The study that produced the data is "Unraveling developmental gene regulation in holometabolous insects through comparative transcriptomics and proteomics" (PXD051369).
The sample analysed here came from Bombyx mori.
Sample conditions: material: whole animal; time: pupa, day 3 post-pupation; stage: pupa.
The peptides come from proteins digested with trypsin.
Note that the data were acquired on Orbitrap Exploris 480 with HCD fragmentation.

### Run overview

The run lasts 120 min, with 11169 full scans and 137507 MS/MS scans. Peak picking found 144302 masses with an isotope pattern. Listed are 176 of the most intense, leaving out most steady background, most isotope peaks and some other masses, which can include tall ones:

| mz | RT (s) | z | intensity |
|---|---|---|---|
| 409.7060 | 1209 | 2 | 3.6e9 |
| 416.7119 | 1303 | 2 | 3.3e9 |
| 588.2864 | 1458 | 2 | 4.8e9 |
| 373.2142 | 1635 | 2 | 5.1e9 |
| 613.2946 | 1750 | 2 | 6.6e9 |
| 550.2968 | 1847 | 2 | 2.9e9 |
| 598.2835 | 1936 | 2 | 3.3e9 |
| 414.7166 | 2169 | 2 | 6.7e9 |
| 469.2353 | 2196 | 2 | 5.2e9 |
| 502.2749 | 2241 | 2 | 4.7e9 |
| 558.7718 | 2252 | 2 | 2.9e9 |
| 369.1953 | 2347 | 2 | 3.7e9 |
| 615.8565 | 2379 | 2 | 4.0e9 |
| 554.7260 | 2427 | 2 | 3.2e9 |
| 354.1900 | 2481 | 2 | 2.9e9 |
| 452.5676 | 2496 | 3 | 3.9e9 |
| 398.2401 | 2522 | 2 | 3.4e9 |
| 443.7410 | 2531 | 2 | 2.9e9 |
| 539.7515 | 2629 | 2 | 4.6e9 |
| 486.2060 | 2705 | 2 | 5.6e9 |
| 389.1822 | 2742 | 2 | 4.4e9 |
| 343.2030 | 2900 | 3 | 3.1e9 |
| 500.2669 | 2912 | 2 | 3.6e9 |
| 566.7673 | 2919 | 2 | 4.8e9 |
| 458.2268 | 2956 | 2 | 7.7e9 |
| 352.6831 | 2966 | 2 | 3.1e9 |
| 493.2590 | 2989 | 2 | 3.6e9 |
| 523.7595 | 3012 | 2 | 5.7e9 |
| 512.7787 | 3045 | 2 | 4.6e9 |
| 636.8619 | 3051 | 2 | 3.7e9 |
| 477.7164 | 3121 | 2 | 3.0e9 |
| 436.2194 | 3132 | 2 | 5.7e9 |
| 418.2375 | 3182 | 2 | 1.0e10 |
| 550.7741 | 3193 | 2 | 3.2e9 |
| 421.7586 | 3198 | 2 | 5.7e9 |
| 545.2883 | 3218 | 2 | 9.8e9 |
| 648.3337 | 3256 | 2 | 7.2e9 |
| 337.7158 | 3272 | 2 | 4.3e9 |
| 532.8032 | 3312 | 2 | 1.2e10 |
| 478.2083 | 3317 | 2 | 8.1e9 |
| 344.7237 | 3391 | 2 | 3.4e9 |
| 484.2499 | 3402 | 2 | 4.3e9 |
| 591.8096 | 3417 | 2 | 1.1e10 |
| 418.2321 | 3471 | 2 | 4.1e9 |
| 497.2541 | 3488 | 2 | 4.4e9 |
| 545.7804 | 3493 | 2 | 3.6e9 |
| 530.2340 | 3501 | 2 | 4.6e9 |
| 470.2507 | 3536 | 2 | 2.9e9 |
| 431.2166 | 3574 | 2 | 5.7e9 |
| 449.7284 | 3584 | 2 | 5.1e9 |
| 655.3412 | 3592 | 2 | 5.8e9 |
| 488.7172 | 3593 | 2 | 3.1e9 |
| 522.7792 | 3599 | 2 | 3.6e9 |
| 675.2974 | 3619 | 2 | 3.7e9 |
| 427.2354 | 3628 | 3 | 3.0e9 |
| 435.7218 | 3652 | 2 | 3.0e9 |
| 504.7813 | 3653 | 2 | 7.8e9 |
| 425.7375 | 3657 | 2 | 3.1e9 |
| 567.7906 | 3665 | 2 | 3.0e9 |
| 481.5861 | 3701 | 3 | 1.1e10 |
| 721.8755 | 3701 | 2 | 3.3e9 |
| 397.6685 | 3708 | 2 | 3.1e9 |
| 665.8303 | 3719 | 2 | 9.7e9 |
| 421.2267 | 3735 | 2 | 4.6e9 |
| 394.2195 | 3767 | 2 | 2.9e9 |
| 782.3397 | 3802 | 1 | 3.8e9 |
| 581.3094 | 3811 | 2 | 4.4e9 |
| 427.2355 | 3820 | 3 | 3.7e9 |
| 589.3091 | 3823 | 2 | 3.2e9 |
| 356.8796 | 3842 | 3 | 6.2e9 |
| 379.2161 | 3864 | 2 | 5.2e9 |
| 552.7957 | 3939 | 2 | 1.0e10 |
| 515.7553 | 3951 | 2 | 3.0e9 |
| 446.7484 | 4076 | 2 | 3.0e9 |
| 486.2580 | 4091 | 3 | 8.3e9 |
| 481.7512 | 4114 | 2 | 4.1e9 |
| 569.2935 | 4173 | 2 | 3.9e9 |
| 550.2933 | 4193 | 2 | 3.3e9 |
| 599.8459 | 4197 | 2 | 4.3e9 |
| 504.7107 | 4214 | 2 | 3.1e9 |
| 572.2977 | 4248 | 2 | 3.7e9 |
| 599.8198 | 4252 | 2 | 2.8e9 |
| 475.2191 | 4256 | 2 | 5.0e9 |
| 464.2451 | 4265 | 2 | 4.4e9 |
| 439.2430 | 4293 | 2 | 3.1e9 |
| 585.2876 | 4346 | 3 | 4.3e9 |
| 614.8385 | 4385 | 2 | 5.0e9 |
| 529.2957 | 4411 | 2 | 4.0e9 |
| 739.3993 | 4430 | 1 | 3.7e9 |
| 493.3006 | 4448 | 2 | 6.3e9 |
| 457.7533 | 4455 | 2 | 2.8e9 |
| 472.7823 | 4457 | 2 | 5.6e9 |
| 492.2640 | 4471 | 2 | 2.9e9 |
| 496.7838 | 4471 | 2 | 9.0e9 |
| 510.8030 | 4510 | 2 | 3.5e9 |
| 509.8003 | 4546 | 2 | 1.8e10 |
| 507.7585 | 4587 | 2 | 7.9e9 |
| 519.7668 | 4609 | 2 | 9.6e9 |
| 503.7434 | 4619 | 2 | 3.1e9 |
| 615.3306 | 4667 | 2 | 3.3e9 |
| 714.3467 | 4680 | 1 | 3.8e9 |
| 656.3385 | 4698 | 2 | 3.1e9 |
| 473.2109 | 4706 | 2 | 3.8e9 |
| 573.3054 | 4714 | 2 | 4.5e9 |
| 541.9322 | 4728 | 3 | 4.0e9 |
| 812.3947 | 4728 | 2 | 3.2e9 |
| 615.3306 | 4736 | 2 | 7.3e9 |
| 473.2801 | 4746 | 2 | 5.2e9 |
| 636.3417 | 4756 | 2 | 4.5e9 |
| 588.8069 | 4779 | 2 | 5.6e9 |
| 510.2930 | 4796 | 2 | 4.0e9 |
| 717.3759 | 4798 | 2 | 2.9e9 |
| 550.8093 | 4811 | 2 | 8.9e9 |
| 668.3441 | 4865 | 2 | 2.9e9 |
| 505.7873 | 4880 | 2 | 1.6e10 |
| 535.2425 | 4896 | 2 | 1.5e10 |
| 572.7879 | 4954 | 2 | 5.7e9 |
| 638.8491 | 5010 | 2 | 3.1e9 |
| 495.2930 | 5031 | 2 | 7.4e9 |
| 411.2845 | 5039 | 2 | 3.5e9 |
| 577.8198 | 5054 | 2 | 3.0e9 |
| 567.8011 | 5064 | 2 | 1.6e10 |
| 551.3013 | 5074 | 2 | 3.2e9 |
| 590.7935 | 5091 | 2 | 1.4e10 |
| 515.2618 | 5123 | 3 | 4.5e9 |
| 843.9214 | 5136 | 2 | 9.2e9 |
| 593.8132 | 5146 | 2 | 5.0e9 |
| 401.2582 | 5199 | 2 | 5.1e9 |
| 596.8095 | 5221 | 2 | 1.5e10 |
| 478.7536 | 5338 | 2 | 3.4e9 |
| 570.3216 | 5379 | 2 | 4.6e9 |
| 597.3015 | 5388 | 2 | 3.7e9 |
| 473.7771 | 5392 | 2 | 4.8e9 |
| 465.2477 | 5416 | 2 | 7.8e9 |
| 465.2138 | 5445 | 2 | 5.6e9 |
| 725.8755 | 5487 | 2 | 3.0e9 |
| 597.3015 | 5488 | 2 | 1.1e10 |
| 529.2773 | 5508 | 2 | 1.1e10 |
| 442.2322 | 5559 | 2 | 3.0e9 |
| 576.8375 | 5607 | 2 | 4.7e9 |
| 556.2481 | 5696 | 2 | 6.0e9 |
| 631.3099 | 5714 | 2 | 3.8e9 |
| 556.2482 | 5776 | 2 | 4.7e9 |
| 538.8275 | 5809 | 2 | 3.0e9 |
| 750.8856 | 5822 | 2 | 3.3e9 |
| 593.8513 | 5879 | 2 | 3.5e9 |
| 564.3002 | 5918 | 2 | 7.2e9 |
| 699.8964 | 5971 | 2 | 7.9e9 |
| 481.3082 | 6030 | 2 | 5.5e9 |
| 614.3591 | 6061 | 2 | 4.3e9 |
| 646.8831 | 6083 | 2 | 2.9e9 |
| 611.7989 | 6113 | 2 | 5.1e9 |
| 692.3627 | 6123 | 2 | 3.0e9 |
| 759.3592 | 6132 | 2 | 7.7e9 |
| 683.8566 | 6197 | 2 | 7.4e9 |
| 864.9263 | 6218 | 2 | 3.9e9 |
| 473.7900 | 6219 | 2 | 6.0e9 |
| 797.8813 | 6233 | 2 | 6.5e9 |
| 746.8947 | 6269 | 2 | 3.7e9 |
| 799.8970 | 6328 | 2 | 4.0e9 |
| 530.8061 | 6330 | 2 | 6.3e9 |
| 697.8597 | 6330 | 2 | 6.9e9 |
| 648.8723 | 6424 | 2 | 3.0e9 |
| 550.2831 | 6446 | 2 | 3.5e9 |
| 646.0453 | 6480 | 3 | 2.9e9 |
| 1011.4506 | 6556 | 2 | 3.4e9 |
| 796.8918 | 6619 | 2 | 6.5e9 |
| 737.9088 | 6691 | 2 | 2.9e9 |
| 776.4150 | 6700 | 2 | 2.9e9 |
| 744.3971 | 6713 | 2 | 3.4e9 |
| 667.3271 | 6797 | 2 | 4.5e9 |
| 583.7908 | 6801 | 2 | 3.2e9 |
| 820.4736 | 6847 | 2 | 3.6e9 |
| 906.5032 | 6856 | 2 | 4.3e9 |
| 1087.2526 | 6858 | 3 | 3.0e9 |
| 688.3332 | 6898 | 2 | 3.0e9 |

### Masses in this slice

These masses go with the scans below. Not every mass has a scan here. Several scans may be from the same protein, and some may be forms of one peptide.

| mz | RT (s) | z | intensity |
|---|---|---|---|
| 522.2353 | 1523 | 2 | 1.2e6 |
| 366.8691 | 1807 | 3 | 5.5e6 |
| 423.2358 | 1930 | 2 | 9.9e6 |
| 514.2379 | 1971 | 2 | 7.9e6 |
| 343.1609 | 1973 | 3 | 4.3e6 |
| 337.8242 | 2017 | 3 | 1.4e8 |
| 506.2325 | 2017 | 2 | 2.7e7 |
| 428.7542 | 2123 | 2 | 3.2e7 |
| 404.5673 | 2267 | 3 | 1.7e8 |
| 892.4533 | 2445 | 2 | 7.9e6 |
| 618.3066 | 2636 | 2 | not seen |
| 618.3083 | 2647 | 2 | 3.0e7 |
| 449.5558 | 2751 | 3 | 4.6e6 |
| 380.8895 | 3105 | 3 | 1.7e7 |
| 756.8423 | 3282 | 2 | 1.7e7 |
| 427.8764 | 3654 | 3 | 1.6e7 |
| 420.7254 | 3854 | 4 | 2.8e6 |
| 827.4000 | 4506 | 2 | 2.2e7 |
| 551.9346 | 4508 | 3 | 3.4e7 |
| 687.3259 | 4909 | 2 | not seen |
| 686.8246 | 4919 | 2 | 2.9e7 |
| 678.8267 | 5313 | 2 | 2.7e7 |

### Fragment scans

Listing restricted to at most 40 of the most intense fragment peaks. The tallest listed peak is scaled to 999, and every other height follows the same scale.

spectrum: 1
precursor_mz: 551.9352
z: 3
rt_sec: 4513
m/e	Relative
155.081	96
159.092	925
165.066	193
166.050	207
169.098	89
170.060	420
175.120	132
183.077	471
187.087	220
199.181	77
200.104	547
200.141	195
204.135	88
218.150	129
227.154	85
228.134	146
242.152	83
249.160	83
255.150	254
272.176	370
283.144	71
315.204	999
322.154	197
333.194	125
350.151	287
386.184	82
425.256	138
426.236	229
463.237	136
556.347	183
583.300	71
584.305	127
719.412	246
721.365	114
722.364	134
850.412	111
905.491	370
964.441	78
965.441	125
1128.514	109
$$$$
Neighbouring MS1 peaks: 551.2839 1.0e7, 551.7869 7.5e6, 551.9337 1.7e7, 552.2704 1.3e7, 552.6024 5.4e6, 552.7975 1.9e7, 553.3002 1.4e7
Annotated peaks: {"333.19": "y2", "964.44": "y8", "272.18": "a2", "159.09": "immonium W"}
Leading candidate: WIGGIYDSGDKEWK (tentative, 60%)
Likely interfering peptide: AQWYLQPAK, charge 2, m/z 552.80; its peaks: b2 200.10, y2 218.15, y3 315.20, b3 386.18, y5 556.35, y6 719.41, y7 905.49

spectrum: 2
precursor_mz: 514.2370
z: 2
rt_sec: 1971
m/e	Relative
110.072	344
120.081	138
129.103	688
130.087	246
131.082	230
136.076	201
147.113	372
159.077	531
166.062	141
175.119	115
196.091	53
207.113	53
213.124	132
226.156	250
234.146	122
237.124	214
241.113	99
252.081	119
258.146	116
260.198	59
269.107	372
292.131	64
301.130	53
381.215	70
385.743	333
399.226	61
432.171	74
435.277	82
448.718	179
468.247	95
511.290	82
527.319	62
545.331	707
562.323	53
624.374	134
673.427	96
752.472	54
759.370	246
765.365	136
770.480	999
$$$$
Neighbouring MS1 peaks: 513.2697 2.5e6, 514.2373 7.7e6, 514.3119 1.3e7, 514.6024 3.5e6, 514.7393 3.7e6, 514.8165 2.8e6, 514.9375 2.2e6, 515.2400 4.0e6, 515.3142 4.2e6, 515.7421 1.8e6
Annotated peaks: {"147.11": "y1", "234.15": "y2", "381.22": "y3", "468.25": "y4", "759.37": "y6", "448.72": "y7^2", "269.11": "b2", "432.17": "b3", "129.10": "y1-18", "130.09": "y1-17", "241.11": "a2", "110.07": "immonium H", "120.08": "immonium F", "136.08": "immonium Y"}
Leading candidate: MHYQSFSK (firm, 99%)

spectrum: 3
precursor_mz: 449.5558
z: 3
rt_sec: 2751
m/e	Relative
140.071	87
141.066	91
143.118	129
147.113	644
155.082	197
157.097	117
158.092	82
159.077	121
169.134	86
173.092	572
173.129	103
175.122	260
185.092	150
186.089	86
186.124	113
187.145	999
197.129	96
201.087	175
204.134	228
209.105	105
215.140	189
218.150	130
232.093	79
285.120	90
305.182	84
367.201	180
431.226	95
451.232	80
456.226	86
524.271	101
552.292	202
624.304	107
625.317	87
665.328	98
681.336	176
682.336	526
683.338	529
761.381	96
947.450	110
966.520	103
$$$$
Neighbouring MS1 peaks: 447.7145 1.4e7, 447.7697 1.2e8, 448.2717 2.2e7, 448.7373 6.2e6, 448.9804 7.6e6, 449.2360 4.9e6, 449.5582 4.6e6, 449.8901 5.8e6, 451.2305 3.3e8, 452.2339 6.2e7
Annotated peaks: {"147.11": "y1", "761.38": "y7", "947.45": "y9", "215.14": "b2", "197.13": "b2-18", "187.15": "a2"}
Leading candidate: ITGQDAGAHFAMK (tentative, 50%)

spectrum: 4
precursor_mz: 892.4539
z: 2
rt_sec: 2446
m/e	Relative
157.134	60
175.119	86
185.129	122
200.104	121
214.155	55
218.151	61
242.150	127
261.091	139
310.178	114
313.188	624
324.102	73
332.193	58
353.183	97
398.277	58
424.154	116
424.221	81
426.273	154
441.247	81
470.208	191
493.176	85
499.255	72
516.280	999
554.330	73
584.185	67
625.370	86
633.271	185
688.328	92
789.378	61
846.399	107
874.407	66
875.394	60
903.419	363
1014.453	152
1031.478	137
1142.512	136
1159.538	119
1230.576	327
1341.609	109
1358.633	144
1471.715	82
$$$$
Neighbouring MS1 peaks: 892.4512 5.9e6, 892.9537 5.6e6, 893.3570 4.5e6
Annotated peaks: {"218.15": "y2", "332.19": "y3", "516.28": "y5", "688.33": "y7", "789.38": "y8", "846.40": "y9", "903.42": "y10", "1031.48": "y11", "1159.54": "y12", "1230.58": "y13", "1358.63": "y14", "1471.72": "y15", "185.13": "b2", "313.19": "b3", "426.27": "b4", "554.33": "b5", "625.37": "b6", "499.26": "y5-17", "1014.45": "y11-17", "1142.51": "y12-17", "1341.61": "y14-17", "157.13": "a2", "398.28": "a4", "200.10": "AQ internal", "214.16": "QL-28 internal", "242.15": "QL internal", "441.25": "AQLQ internal"}
Leading candidate: LAQLQAQQGGTGDPSNAK (firm, 99%)

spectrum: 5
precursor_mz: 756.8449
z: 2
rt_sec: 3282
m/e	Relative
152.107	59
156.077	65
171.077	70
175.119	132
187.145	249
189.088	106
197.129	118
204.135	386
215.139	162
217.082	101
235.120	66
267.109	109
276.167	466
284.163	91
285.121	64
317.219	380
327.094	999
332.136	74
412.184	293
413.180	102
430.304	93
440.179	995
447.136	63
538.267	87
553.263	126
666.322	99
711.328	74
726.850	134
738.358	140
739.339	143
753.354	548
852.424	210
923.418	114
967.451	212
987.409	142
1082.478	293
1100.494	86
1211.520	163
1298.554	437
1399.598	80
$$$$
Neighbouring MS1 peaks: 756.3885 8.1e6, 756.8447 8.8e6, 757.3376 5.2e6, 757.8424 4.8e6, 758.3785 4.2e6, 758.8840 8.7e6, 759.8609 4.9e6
Annotated peaks: {"175.12": "y1", "276.17": "y2", "538.27": "y4", "666.32": "y5", "753.35": "y6", "852.42": "y7", "967.45": "y8", "1082.48": "y9", "1211.52": "y10", "1298.55": "y11", "1399.60": "y12", "215.14": "b2", "197.13": "b2-18", "284.16": "b3-18", "187.15": "a2", "171.08": "TS-18 internal", "189.09": "TS internal", "217.08": "SE internal", "447.14": "SEDD internal"}
Leading candidate: LTSEDDVSQFDTR (firm, 99%)

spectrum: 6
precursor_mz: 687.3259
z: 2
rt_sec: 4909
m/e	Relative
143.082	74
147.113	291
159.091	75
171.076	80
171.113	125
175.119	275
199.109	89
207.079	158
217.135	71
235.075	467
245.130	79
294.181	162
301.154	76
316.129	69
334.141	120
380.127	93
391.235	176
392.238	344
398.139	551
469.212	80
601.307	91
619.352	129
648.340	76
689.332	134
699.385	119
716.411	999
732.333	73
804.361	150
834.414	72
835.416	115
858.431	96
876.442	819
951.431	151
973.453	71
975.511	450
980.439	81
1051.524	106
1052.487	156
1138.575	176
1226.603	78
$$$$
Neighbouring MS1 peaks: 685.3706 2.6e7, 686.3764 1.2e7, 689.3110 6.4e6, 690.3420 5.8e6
Annotated peaks: {"175.12": "y1", "619.35": "y5", "716.41": "y6", "876.44": "y7", "975.51": "y8", "1138.58": "y9", "235.08": "b2", "398.14": "b3", "699.39": "y6-17", "858.43": "y7-18", "171.08": "b2-64", "334.14": "b3-64", "380.13": "b3-18", "207.08": "a2"}
Leading candidate: M(ox)SYVC(cam)PPSFIR as its M+1 isotope (firm, 99%)

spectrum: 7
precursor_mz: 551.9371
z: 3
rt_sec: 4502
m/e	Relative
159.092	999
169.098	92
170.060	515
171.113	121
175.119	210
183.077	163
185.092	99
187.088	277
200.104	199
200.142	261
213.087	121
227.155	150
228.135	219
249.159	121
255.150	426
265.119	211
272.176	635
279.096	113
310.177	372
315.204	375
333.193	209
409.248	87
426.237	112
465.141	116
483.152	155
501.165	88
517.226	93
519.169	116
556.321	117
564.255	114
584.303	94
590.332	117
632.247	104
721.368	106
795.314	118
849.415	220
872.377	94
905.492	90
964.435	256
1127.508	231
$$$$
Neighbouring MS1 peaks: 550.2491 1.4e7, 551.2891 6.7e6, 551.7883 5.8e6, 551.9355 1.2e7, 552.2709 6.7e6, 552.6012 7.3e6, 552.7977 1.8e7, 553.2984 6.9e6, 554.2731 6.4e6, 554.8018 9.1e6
Annotated peaks: {"333.19": "y2", "590.33": "y4", "849.42": "y7", "964.44": "y8", "1127.51": "y9", "564.26": "y9^2", "272.18": "a2", "228.14": "IGG internal", "159.09": "immonium W"}
Leading candidate: WIGGIYDSGDKEWK (good, 90%)

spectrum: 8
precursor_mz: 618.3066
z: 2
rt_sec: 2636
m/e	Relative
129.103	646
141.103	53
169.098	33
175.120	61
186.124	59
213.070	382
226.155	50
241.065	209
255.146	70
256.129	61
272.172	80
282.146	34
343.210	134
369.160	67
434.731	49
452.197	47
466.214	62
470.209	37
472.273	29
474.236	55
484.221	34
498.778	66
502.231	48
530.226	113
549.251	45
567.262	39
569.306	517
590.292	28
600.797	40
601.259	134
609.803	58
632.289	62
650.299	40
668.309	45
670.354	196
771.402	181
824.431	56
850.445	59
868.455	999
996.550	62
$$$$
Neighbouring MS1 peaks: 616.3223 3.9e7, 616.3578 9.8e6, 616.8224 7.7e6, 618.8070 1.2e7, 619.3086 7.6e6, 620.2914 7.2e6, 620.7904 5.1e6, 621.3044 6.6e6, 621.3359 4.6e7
Annotated peaks: {"175.12": "y1", "632.29": "y5", "609.80": "precursor-17^2"}
Leading candidate: VQFQTENDVR (tentative, 55%); or NLLM(ox)C(cam)RRWA (speculative, 5%)

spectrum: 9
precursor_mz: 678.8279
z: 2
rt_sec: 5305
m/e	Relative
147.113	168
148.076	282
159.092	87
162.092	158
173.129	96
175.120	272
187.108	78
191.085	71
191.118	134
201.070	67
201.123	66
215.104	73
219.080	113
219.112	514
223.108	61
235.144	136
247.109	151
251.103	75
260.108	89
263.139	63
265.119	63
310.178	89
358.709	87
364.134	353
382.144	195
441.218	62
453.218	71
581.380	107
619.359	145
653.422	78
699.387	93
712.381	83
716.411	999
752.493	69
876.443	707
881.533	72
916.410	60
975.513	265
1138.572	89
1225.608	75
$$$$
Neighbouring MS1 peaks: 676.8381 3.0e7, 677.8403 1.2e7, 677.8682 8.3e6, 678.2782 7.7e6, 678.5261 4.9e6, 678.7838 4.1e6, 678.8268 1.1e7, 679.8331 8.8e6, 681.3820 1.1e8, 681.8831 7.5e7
Annotated peaks: {"175.12": "y1", "619.36": "y5", "716.41": "y6", "358.71": "y6^2", "876.44": "y7", "975.51": "y8", "1138.57": "y9", "1225.61": "y10", "219.08": "b2", "382.14": "b3", "699.39": "y6-17", "201.07": "b2-18", "364.13": "b3-18", "191.09": "a2", "223.11": "SY-28 internal", "235.14": "YV-28 internal", "251.10": "SY internal", "260.11": "VC(cam) internal", "263.14": "YV internal"}
Leading candidate: MSYVC(cam)PPSFIR (firm, 99%)

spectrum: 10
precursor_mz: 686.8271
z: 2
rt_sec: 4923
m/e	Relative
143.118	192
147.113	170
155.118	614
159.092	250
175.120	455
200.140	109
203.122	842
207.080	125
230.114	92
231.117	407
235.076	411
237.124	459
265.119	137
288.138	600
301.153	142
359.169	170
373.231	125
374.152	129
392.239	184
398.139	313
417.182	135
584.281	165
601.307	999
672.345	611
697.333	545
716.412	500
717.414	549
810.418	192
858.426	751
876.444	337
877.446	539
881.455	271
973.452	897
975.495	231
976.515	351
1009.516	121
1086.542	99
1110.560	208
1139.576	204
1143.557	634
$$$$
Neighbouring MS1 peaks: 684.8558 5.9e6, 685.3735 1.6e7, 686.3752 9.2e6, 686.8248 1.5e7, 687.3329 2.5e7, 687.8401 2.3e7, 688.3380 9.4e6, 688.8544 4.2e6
Relative to scan 9, this peptide measures about 16.00 Da heavier. The peaks in common include that scan's y1, y6 and y7. Moved by the same mass: that scan's b2 to 235.08, b3 to 398.14.
Annotated peaks: {"175.12": "y1", "716.41": "y6", "876.44": "y7", "235.08": "b2", "398.14": "b3", "858.43": "y7-18", "207.08": "a2"}
Leading candidate: M(ox)SYVC(cam)PPSFIR (firm, 99%)
Likely interfering peptide: VMGIDWAPNTNR, charge 2, m/z 687.33; its peaks: b2 231.12, b3 288.14, y5 601.31, y6 672.35, y8 973.45, y9 1086.54, y10 1143.56

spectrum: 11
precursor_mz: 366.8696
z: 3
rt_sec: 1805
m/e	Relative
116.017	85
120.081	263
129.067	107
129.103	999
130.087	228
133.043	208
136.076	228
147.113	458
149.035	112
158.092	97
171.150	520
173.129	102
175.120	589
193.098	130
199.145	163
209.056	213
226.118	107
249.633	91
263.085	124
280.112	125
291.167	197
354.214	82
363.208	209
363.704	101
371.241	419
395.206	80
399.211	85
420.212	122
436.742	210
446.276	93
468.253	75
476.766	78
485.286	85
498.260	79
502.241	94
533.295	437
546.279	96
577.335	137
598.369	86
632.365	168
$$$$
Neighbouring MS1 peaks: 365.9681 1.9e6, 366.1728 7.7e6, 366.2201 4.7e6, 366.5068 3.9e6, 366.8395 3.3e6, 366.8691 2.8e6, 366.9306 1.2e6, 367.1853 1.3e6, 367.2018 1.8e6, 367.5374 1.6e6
Annotated peaks: {"175.12": "y1", "546.28": "y4", "226.12": "b2", "158.09": "y1-17", "476.77": "y8-18^2"}
Leading candidate: QPQAKEELR (speculative, 30%); or GGGRGARDPVR as its M+1 isotope (speculative, 20%)

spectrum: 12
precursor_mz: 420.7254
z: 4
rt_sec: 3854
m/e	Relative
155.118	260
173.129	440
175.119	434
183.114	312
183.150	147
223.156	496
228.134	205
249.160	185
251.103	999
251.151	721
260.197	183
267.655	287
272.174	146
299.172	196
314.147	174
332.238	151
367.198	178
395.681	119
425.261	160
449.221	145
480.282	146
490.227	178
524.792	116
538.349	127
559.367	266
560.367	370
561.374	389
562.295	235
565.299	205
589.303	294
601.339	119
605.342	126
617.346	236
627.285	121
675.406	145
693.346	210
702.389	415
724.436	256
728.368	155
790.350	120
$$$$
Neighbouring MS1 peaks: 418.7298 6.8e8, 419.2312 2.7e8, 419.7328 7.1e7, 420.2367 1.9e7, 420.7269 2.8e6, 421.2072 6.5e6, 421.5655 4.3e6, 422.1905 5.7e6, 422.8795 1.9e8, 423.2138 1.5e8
Annotated peaks: none
Leading candidate: no peptide assigned

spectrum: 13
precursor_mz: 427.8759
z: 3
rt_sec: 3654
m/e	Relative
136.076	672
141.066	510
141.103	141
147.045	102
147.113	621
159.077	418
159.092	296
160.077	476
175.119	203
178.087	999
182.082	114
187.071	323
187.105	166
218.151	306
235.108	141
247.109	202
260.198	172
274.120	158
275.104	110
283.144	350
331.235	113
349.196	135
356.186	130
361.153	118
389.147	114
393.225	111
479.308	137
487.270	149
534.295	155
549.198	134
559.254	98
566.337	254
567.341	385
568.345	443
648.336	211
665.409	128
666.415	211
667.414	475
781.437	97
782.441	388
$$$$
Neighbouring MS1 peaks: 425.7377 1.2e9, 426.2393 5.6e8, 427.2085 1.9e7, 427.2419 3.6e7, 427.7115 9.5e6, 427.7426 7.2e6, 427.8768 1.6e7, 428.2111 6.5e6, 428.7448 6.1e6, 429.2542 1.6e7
Annotated peaks: {"175.12": "y1", "393.23": "y3", "356.19": "b3-18", "159.09": "immonium W"}
Leading candidate: HVHWDDVFAR (tentative, 60%)

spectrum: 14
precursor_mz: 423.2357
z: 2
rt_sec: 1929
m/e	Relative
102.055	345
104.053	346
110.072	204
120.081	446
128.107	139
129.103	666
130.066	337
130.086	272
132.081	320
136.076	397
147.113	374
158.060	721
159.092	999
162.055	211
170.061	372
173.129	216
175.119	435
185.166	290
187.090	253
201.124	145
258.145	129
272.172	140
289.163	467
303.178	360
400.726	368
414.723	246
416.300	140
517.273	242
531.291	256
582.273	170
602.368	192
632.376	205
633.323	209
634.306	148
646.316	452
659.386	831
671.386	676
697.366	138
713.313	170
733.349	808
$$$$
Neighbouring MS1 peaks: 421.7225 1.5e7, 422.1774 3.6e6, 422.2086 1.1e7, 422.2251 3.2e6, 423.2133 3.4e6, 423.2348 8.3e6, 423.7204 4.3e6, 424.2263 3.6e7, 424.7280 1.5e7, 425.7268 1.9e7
Annotated peaks: {"147.11": "y1", "416.30": "y3", "602.37": "y5", "659.39": "y6", "129.10": "y1-18", "130.09": "y1-17", "414.72": "precursor-17^2", "102.06": "immonium E", "159.09": "immonium W"}
Leading candidate: WGGELRK (fair, 75%)

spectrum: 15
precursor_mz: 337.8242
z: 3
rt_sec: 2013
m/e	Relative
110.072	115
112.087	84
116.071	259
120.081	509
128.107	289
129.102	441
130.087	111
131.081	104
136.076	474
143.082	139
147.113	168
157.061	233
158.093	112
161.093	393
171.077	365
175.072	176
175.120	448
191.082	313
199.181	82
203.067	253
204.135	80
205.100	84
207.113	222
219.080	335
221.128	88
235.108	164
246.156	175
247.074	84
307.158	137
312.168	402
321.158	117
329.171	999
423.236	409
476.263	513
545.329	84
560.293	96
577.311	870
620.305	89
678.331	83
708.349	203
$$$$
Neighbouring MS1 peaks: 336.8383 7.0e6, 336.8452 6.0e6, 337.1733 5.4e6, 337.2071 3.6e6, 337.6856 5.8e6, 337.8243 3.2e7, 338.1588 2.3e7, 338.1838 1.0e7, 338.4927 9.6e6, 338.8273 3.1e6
Annotated peaks: {"175.12": "y1", "246.16": "y2", "476.26": "y4", "577.31": "y5", "708.35": "y6", "158.09": "y1-17", "560.29": "y5-17", "171.08": "b2-18", "161.09": "a2", "112.09": "immonium R-17"}
Leading candidate: TSDMTVMAR (fair, 75%)

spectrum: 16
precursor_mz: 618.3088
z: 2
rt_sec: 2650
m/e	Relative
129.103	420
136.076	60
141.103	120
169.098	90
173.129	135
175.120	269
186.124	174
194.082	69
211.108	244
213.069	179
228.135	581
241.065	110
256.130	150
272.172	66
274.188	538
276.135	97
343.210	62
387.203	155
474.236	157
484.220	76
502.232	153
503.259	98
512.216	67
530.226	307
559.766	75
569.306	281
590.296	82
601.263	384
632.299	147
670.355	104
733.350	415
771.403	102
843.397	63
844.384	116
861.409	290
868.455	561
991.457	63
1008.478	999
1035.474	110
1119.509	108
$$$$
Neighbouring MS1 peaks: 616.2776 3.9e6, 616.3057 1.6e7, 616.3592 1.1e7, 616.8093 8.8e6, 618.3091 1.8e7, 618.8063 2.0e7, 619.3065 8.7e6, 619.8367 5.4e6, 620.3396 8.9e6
Annotated peaks: {"175.12": "y1", "274.19": "y2", "632.30": "y5", "861.41": "y7", "1008.48": "y8", "228.14": "b2", "503.26": "b4", "733.35": "b6", "843.40": "y7-18", "844.38": "y7-17", "991.46": "y8-17", "1119.51": "y9-17", "559.77": "y9-18^2", "211.11": "b2-17", "276.14": "QF internal"}
Leading candidate: VQFQTENDVR (good, 90%)

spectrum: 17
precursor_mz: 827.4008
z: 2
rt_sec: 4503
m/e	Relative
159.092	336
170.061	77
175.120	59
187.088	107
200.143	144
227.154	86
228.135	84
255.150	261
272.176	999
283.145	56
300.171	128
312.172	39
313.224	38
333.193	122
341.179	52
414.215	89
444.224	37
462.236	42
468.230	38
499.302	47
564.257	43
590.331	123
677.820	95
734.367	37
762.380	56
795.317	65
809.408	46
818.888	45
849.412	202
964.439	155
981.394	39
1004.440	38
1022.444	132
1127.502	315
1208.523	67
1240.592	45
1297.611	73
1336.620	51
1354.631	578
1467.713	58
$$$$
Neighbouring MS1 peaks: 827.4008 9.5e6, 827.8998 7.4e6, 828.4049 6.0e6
Same neutral mass as scan 7, at another charge and at about the same time. The peaks in common include that scan's y2, y4, y7, y8, y9 and y9^2.
Annotated peaks: {"333.19": "y2", "462.24": "y3", "590.33": "y4", "762.38": "y6", "849.41": "y7", "964.44": "y8", "1127.50": "y9", "564.26": "y9^2", "1240.59": "y10", "1297.61": "y11", "1354.63": "y12", "677.82": "y12^2", "1467.71": "y13", "734.37": "y13^2", "300.17": "b2", "414.22": "b4", "444.22": "y3-18", "1336.62": "y12-18", "272.18": "a2", "818.89": "precursor-17^2", "228.14": "IGG internal", "159.09": "immonium W"}
Leading candidate: WIGGIYDSGDKEWK (firm, 99%)

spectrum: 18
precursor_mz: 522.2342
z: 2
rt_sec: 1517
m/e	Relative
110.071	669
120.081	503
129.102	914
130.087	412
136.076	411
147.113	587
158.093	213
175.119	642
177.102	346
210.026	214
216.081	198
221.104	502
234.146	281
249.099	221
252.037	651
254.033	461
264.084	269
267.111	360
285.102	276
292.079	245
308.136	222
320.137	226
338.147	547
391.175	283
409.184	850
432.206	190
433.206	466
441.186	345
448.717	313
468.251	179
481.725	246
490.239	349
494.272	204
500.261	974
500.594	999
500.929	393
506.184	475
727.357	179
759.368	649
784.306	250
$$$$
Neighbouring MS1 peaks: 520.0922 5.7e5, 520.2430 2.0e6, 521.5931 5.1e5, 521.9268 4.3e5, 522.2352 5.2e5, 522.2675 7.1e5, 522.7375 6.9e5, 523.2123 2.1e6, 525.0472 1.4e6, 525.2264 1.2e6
Relative to scan 2, this peptide measures about 15.99 Da heavier. Shared peaks include that scan's y1, y2, y4, y6 and y7^2. Moved by the same mass: that scan's b2 to 285.10.
Annotated peaks: {"147.11": "y1", "234.15": "y2", "468.25": "y4", "759.37": "y6", "448.72": "y7^2", "285.10": "b2", "129.10": "y1-18", "130.09": "y1-17", "221.10": "b2-64", "490.24": "precursor-64^2", "110.07": "immonium H", "120.08": "immonium F", "136.08": "immonium Y"}
Leading candidate: M(ox)HYQSFSK (firm, 99%)

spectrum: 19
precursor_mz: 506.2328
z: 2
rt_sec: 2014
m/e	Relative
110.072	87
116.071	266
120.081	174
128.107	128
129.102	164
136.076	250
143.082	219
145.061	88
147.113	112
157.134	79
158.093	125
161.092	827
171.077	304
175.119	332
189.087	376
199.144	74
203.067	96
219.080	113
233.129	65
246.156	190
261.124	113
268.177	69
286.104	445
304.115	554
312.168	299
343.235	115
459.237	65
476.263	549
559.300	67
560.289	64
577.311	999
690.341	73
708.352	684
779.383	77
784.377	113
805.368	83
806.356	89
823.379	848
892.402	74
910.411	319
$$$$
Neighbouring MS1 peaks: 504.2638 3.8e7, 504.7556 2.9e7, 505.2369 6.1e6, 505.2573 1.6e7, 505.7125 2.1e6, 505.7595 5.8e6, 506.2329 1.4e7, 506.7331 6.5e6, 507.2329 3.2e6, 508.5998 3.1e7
Annotated peaks: {"175.12": "y1", "246.16": "y2", "476.26": "y4", "577.31": "y5", "708.35": "y6", "823.38": "y7", "910.41": "y8", "189.09": "b2", "304.12": "b3", "158.09": "y1-17", "459.24": "y4-17", "559.30": "y5-18", "560.29": "y5-17", "690.34": "y6-18", "805.37": "y7-18", "806.36": "y7-17", "892.40": "y8-18", "171.08": "b2-18", "286.10": "b3-18", "161.09": "a2", "203.07": "SD internal"}
Leading candidate: TSDMTVMAR (fair, 75%)

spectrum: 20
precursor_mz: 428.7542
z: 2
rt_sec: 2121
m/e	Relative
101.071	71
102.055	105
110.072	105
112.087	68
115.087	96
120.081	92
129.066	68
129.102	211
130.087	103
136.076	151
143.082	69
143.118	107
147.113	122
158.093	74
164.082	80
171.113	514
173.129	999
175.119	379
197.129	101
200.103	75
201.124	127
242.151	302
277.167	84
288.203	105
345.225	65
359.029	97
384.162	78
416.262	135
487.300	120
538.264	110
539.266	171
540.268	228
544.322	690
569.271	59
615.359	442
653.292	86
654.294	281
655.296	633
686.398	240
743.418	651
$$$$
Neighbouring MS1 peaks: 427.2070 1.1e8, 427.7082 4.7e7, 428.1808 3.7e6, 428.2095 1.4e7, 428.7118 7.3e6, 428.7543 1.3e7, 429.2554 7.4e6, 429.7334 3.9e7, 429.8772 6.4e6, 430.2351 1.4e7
Annotated peaks: {"175.12": "y1", "345.23": "y3", "416.26": "y4", "487.30": "y5", "544.32": "y6", "615.36": "y7", "686.40": "y8", "743.42": "y9", "171.11": "b2", "242.15": "b3", "158.09": "y1-17", "143.12": "a2", "101.07": "GA-28 internal", "115.09": "AA-28 internal", "129.07": "GA internal", "143.08": "AA internal", "200.10": "GAA internal", "112.09": "immonium R-17"}
Leading candidate: LGAAGAAAVR (firm, 99%)

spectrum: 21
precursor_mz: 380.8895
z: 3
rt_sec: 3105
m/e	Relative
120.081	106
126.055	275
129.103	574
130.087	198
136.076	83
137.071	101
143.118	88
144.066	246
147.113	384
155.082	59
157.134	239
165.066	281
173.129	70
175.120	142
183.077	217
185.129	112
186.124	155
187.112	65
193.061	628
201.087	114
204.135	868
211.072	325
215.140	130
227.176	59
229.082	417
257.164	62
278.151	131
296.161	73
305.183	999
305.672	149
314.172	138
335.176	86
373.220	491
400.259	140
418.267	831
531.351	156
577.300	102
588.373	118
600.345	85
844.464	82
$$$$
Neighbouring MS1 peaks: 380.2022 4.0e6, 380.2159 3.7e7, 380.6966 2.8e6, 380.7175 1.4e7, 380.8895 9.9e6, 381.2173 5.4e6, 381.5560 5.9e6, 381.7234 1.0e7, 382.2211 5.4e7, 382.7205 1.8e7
Annotated peaks: {"175.12": "y1", "373.22": "y3", "187.11": "y3^2", "600.35": "y5", "844.46": "y7", "120.08": "immonium F"}
Leading candidate: PAKPFNLPTR (tentative, 50%)

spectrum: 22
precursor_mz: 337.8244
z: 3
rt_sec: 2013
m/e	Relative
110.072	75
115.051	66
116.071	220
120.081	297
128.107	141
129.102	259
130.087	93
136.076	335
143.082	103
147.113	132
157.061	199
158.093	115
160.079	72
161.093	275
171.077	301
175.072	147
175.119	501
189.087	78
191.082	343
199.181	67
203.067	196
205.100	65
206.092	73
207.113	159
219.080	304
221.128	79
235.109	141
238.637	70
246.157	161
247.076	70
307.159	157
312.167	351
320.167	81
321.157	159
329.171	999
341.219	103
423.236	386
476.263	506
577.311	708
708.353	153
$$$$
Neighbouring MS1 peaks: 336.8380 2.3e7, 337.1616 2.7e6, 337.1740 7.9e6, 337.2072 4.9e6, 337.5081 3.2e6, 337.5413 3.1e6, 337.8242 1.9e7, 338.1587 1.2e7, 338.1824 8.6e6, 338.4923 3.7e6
Annotated peaks: {"175.12": "y1", "246.16": "y2", "476.26": "y4", "238.64": "y4^2", "577.31": "y5", "708.35": "y6", "189.09": "b2", "158.09": "y1-17", "171.08": "b2-18", "161.09": "a2"}
Leading candidate: TSDMTVMAR (fair, 75%)

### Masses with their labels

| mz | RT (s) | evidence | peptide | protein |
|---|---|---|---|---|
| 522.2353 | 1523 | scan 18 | M(ox)HYQSFSK | C-type lectin domain-containing protein (A0A8R1WGG8) |
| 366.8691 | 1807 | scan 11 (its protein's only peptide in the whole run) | QPQAKEELR (only a guess) | ATPase AAA-type core domain-containing protein (A0A8R1WPI7), if the peptide is right (rests on one peptide) |
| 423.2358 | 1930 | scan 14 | WGGELRK (uncertain) | C-type lectin domain-containing protein (A0A8R1WGG8), if the peptide is right |
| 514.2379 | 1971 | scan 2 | MHYQSFSK | C-type lectin domain-containing protein (A0A8R1WGG8) |
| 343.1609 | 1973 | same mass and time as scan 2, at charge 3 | MHYQSFSK | C-type lectin domain-containing protein (A0A8R1WGG8) |
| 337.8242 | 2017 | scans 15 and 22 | TSDMTVMAR (uncertain) | - |
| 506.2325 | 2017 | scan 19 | TSDMTVMAR (uncertain) | - |
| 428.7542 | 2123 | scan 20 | LGAAGAAAVR | Ribosomal protein S6 kinase (A0A8R2QY97) |
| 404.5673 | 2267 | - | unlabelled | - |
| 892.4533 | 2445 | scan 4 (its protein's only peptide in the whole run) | LAQLQAQQGGTGDPSNAK | Programmed cell death protein 5-like protein (A0FDQ0) (rests on one peptide) |
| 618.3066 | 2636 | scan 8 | VQFQTENDVR (uncertain) | DUF4794 domain-containing protein (A0A8R2APZ2), if the peptide is right |
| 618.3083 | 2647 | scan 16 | VQFQTENDVR | DUF4794 domain-containing protein (A0A8R2APZ2) |
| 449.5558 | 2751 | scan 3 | ITGQDAGAHFAMK (uncertain) | Ribosomal protein S6 kinase (A0A8R2QY97), if the peptide is right |
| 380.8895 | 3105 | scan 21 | PAKPFNLPTR (uncertain) | DUF4794 domain-containing protein (A0A8R2APZ2), if the peptide is right |
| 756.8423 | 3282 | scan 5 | LTSEDDVSQFDTR | Ribosomal protein S6 kinase (A0A8R2QY97) |
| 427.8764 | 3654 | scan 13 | HVHWDDVFAR (uncertain) | Ribosomal protein S6 kinase (A0A8R2QY97), if the peptide is right |
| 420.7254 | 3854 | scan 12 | unlabelled | - |
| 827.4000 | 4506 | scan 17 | WIGGIYDSGDKEWK | C-type lectin domain-containing protein (A0A8R1WGG8) |
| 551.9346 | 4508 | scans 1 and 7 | WIGGIYDSGDKEWK | C-type lectin domain-containing protein (A0A8R1WGG8) |
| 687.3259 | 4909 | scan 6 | M(ox)SYVC(cam)PPSFIR as its M+1 isotope | C-type lectin domain-containing protein (A0A8R1WGG8) |
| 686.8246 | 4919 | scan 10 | M(ox)SYVC(cam)PPSFIR | C-type lectin domain-containing protein (A0A8R1WGG8) |
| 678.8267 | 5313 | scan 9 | MSYVC(cam)PPSFIR | C-type lectin domain-containing protein (A0A8R1WGG8) |

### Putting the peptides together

- Scans 2, 6, 7, 9, 10, 17 and 18: 3 peptides of C-type lectin domain-containing protein (A0A8R1WGG8). These scans cover residues 36-46, 101-114 and 122-129 of its 386 residues. Scans 1 and 14 may belong here too.
- Scans 5 and 20: 2 peptides of Ribosomal protein S6 kinase (A0A8R2QY97). These scans cover residues 319-328 and 354-366 of its 458 residues. Scans 3 and 13 may belong here too.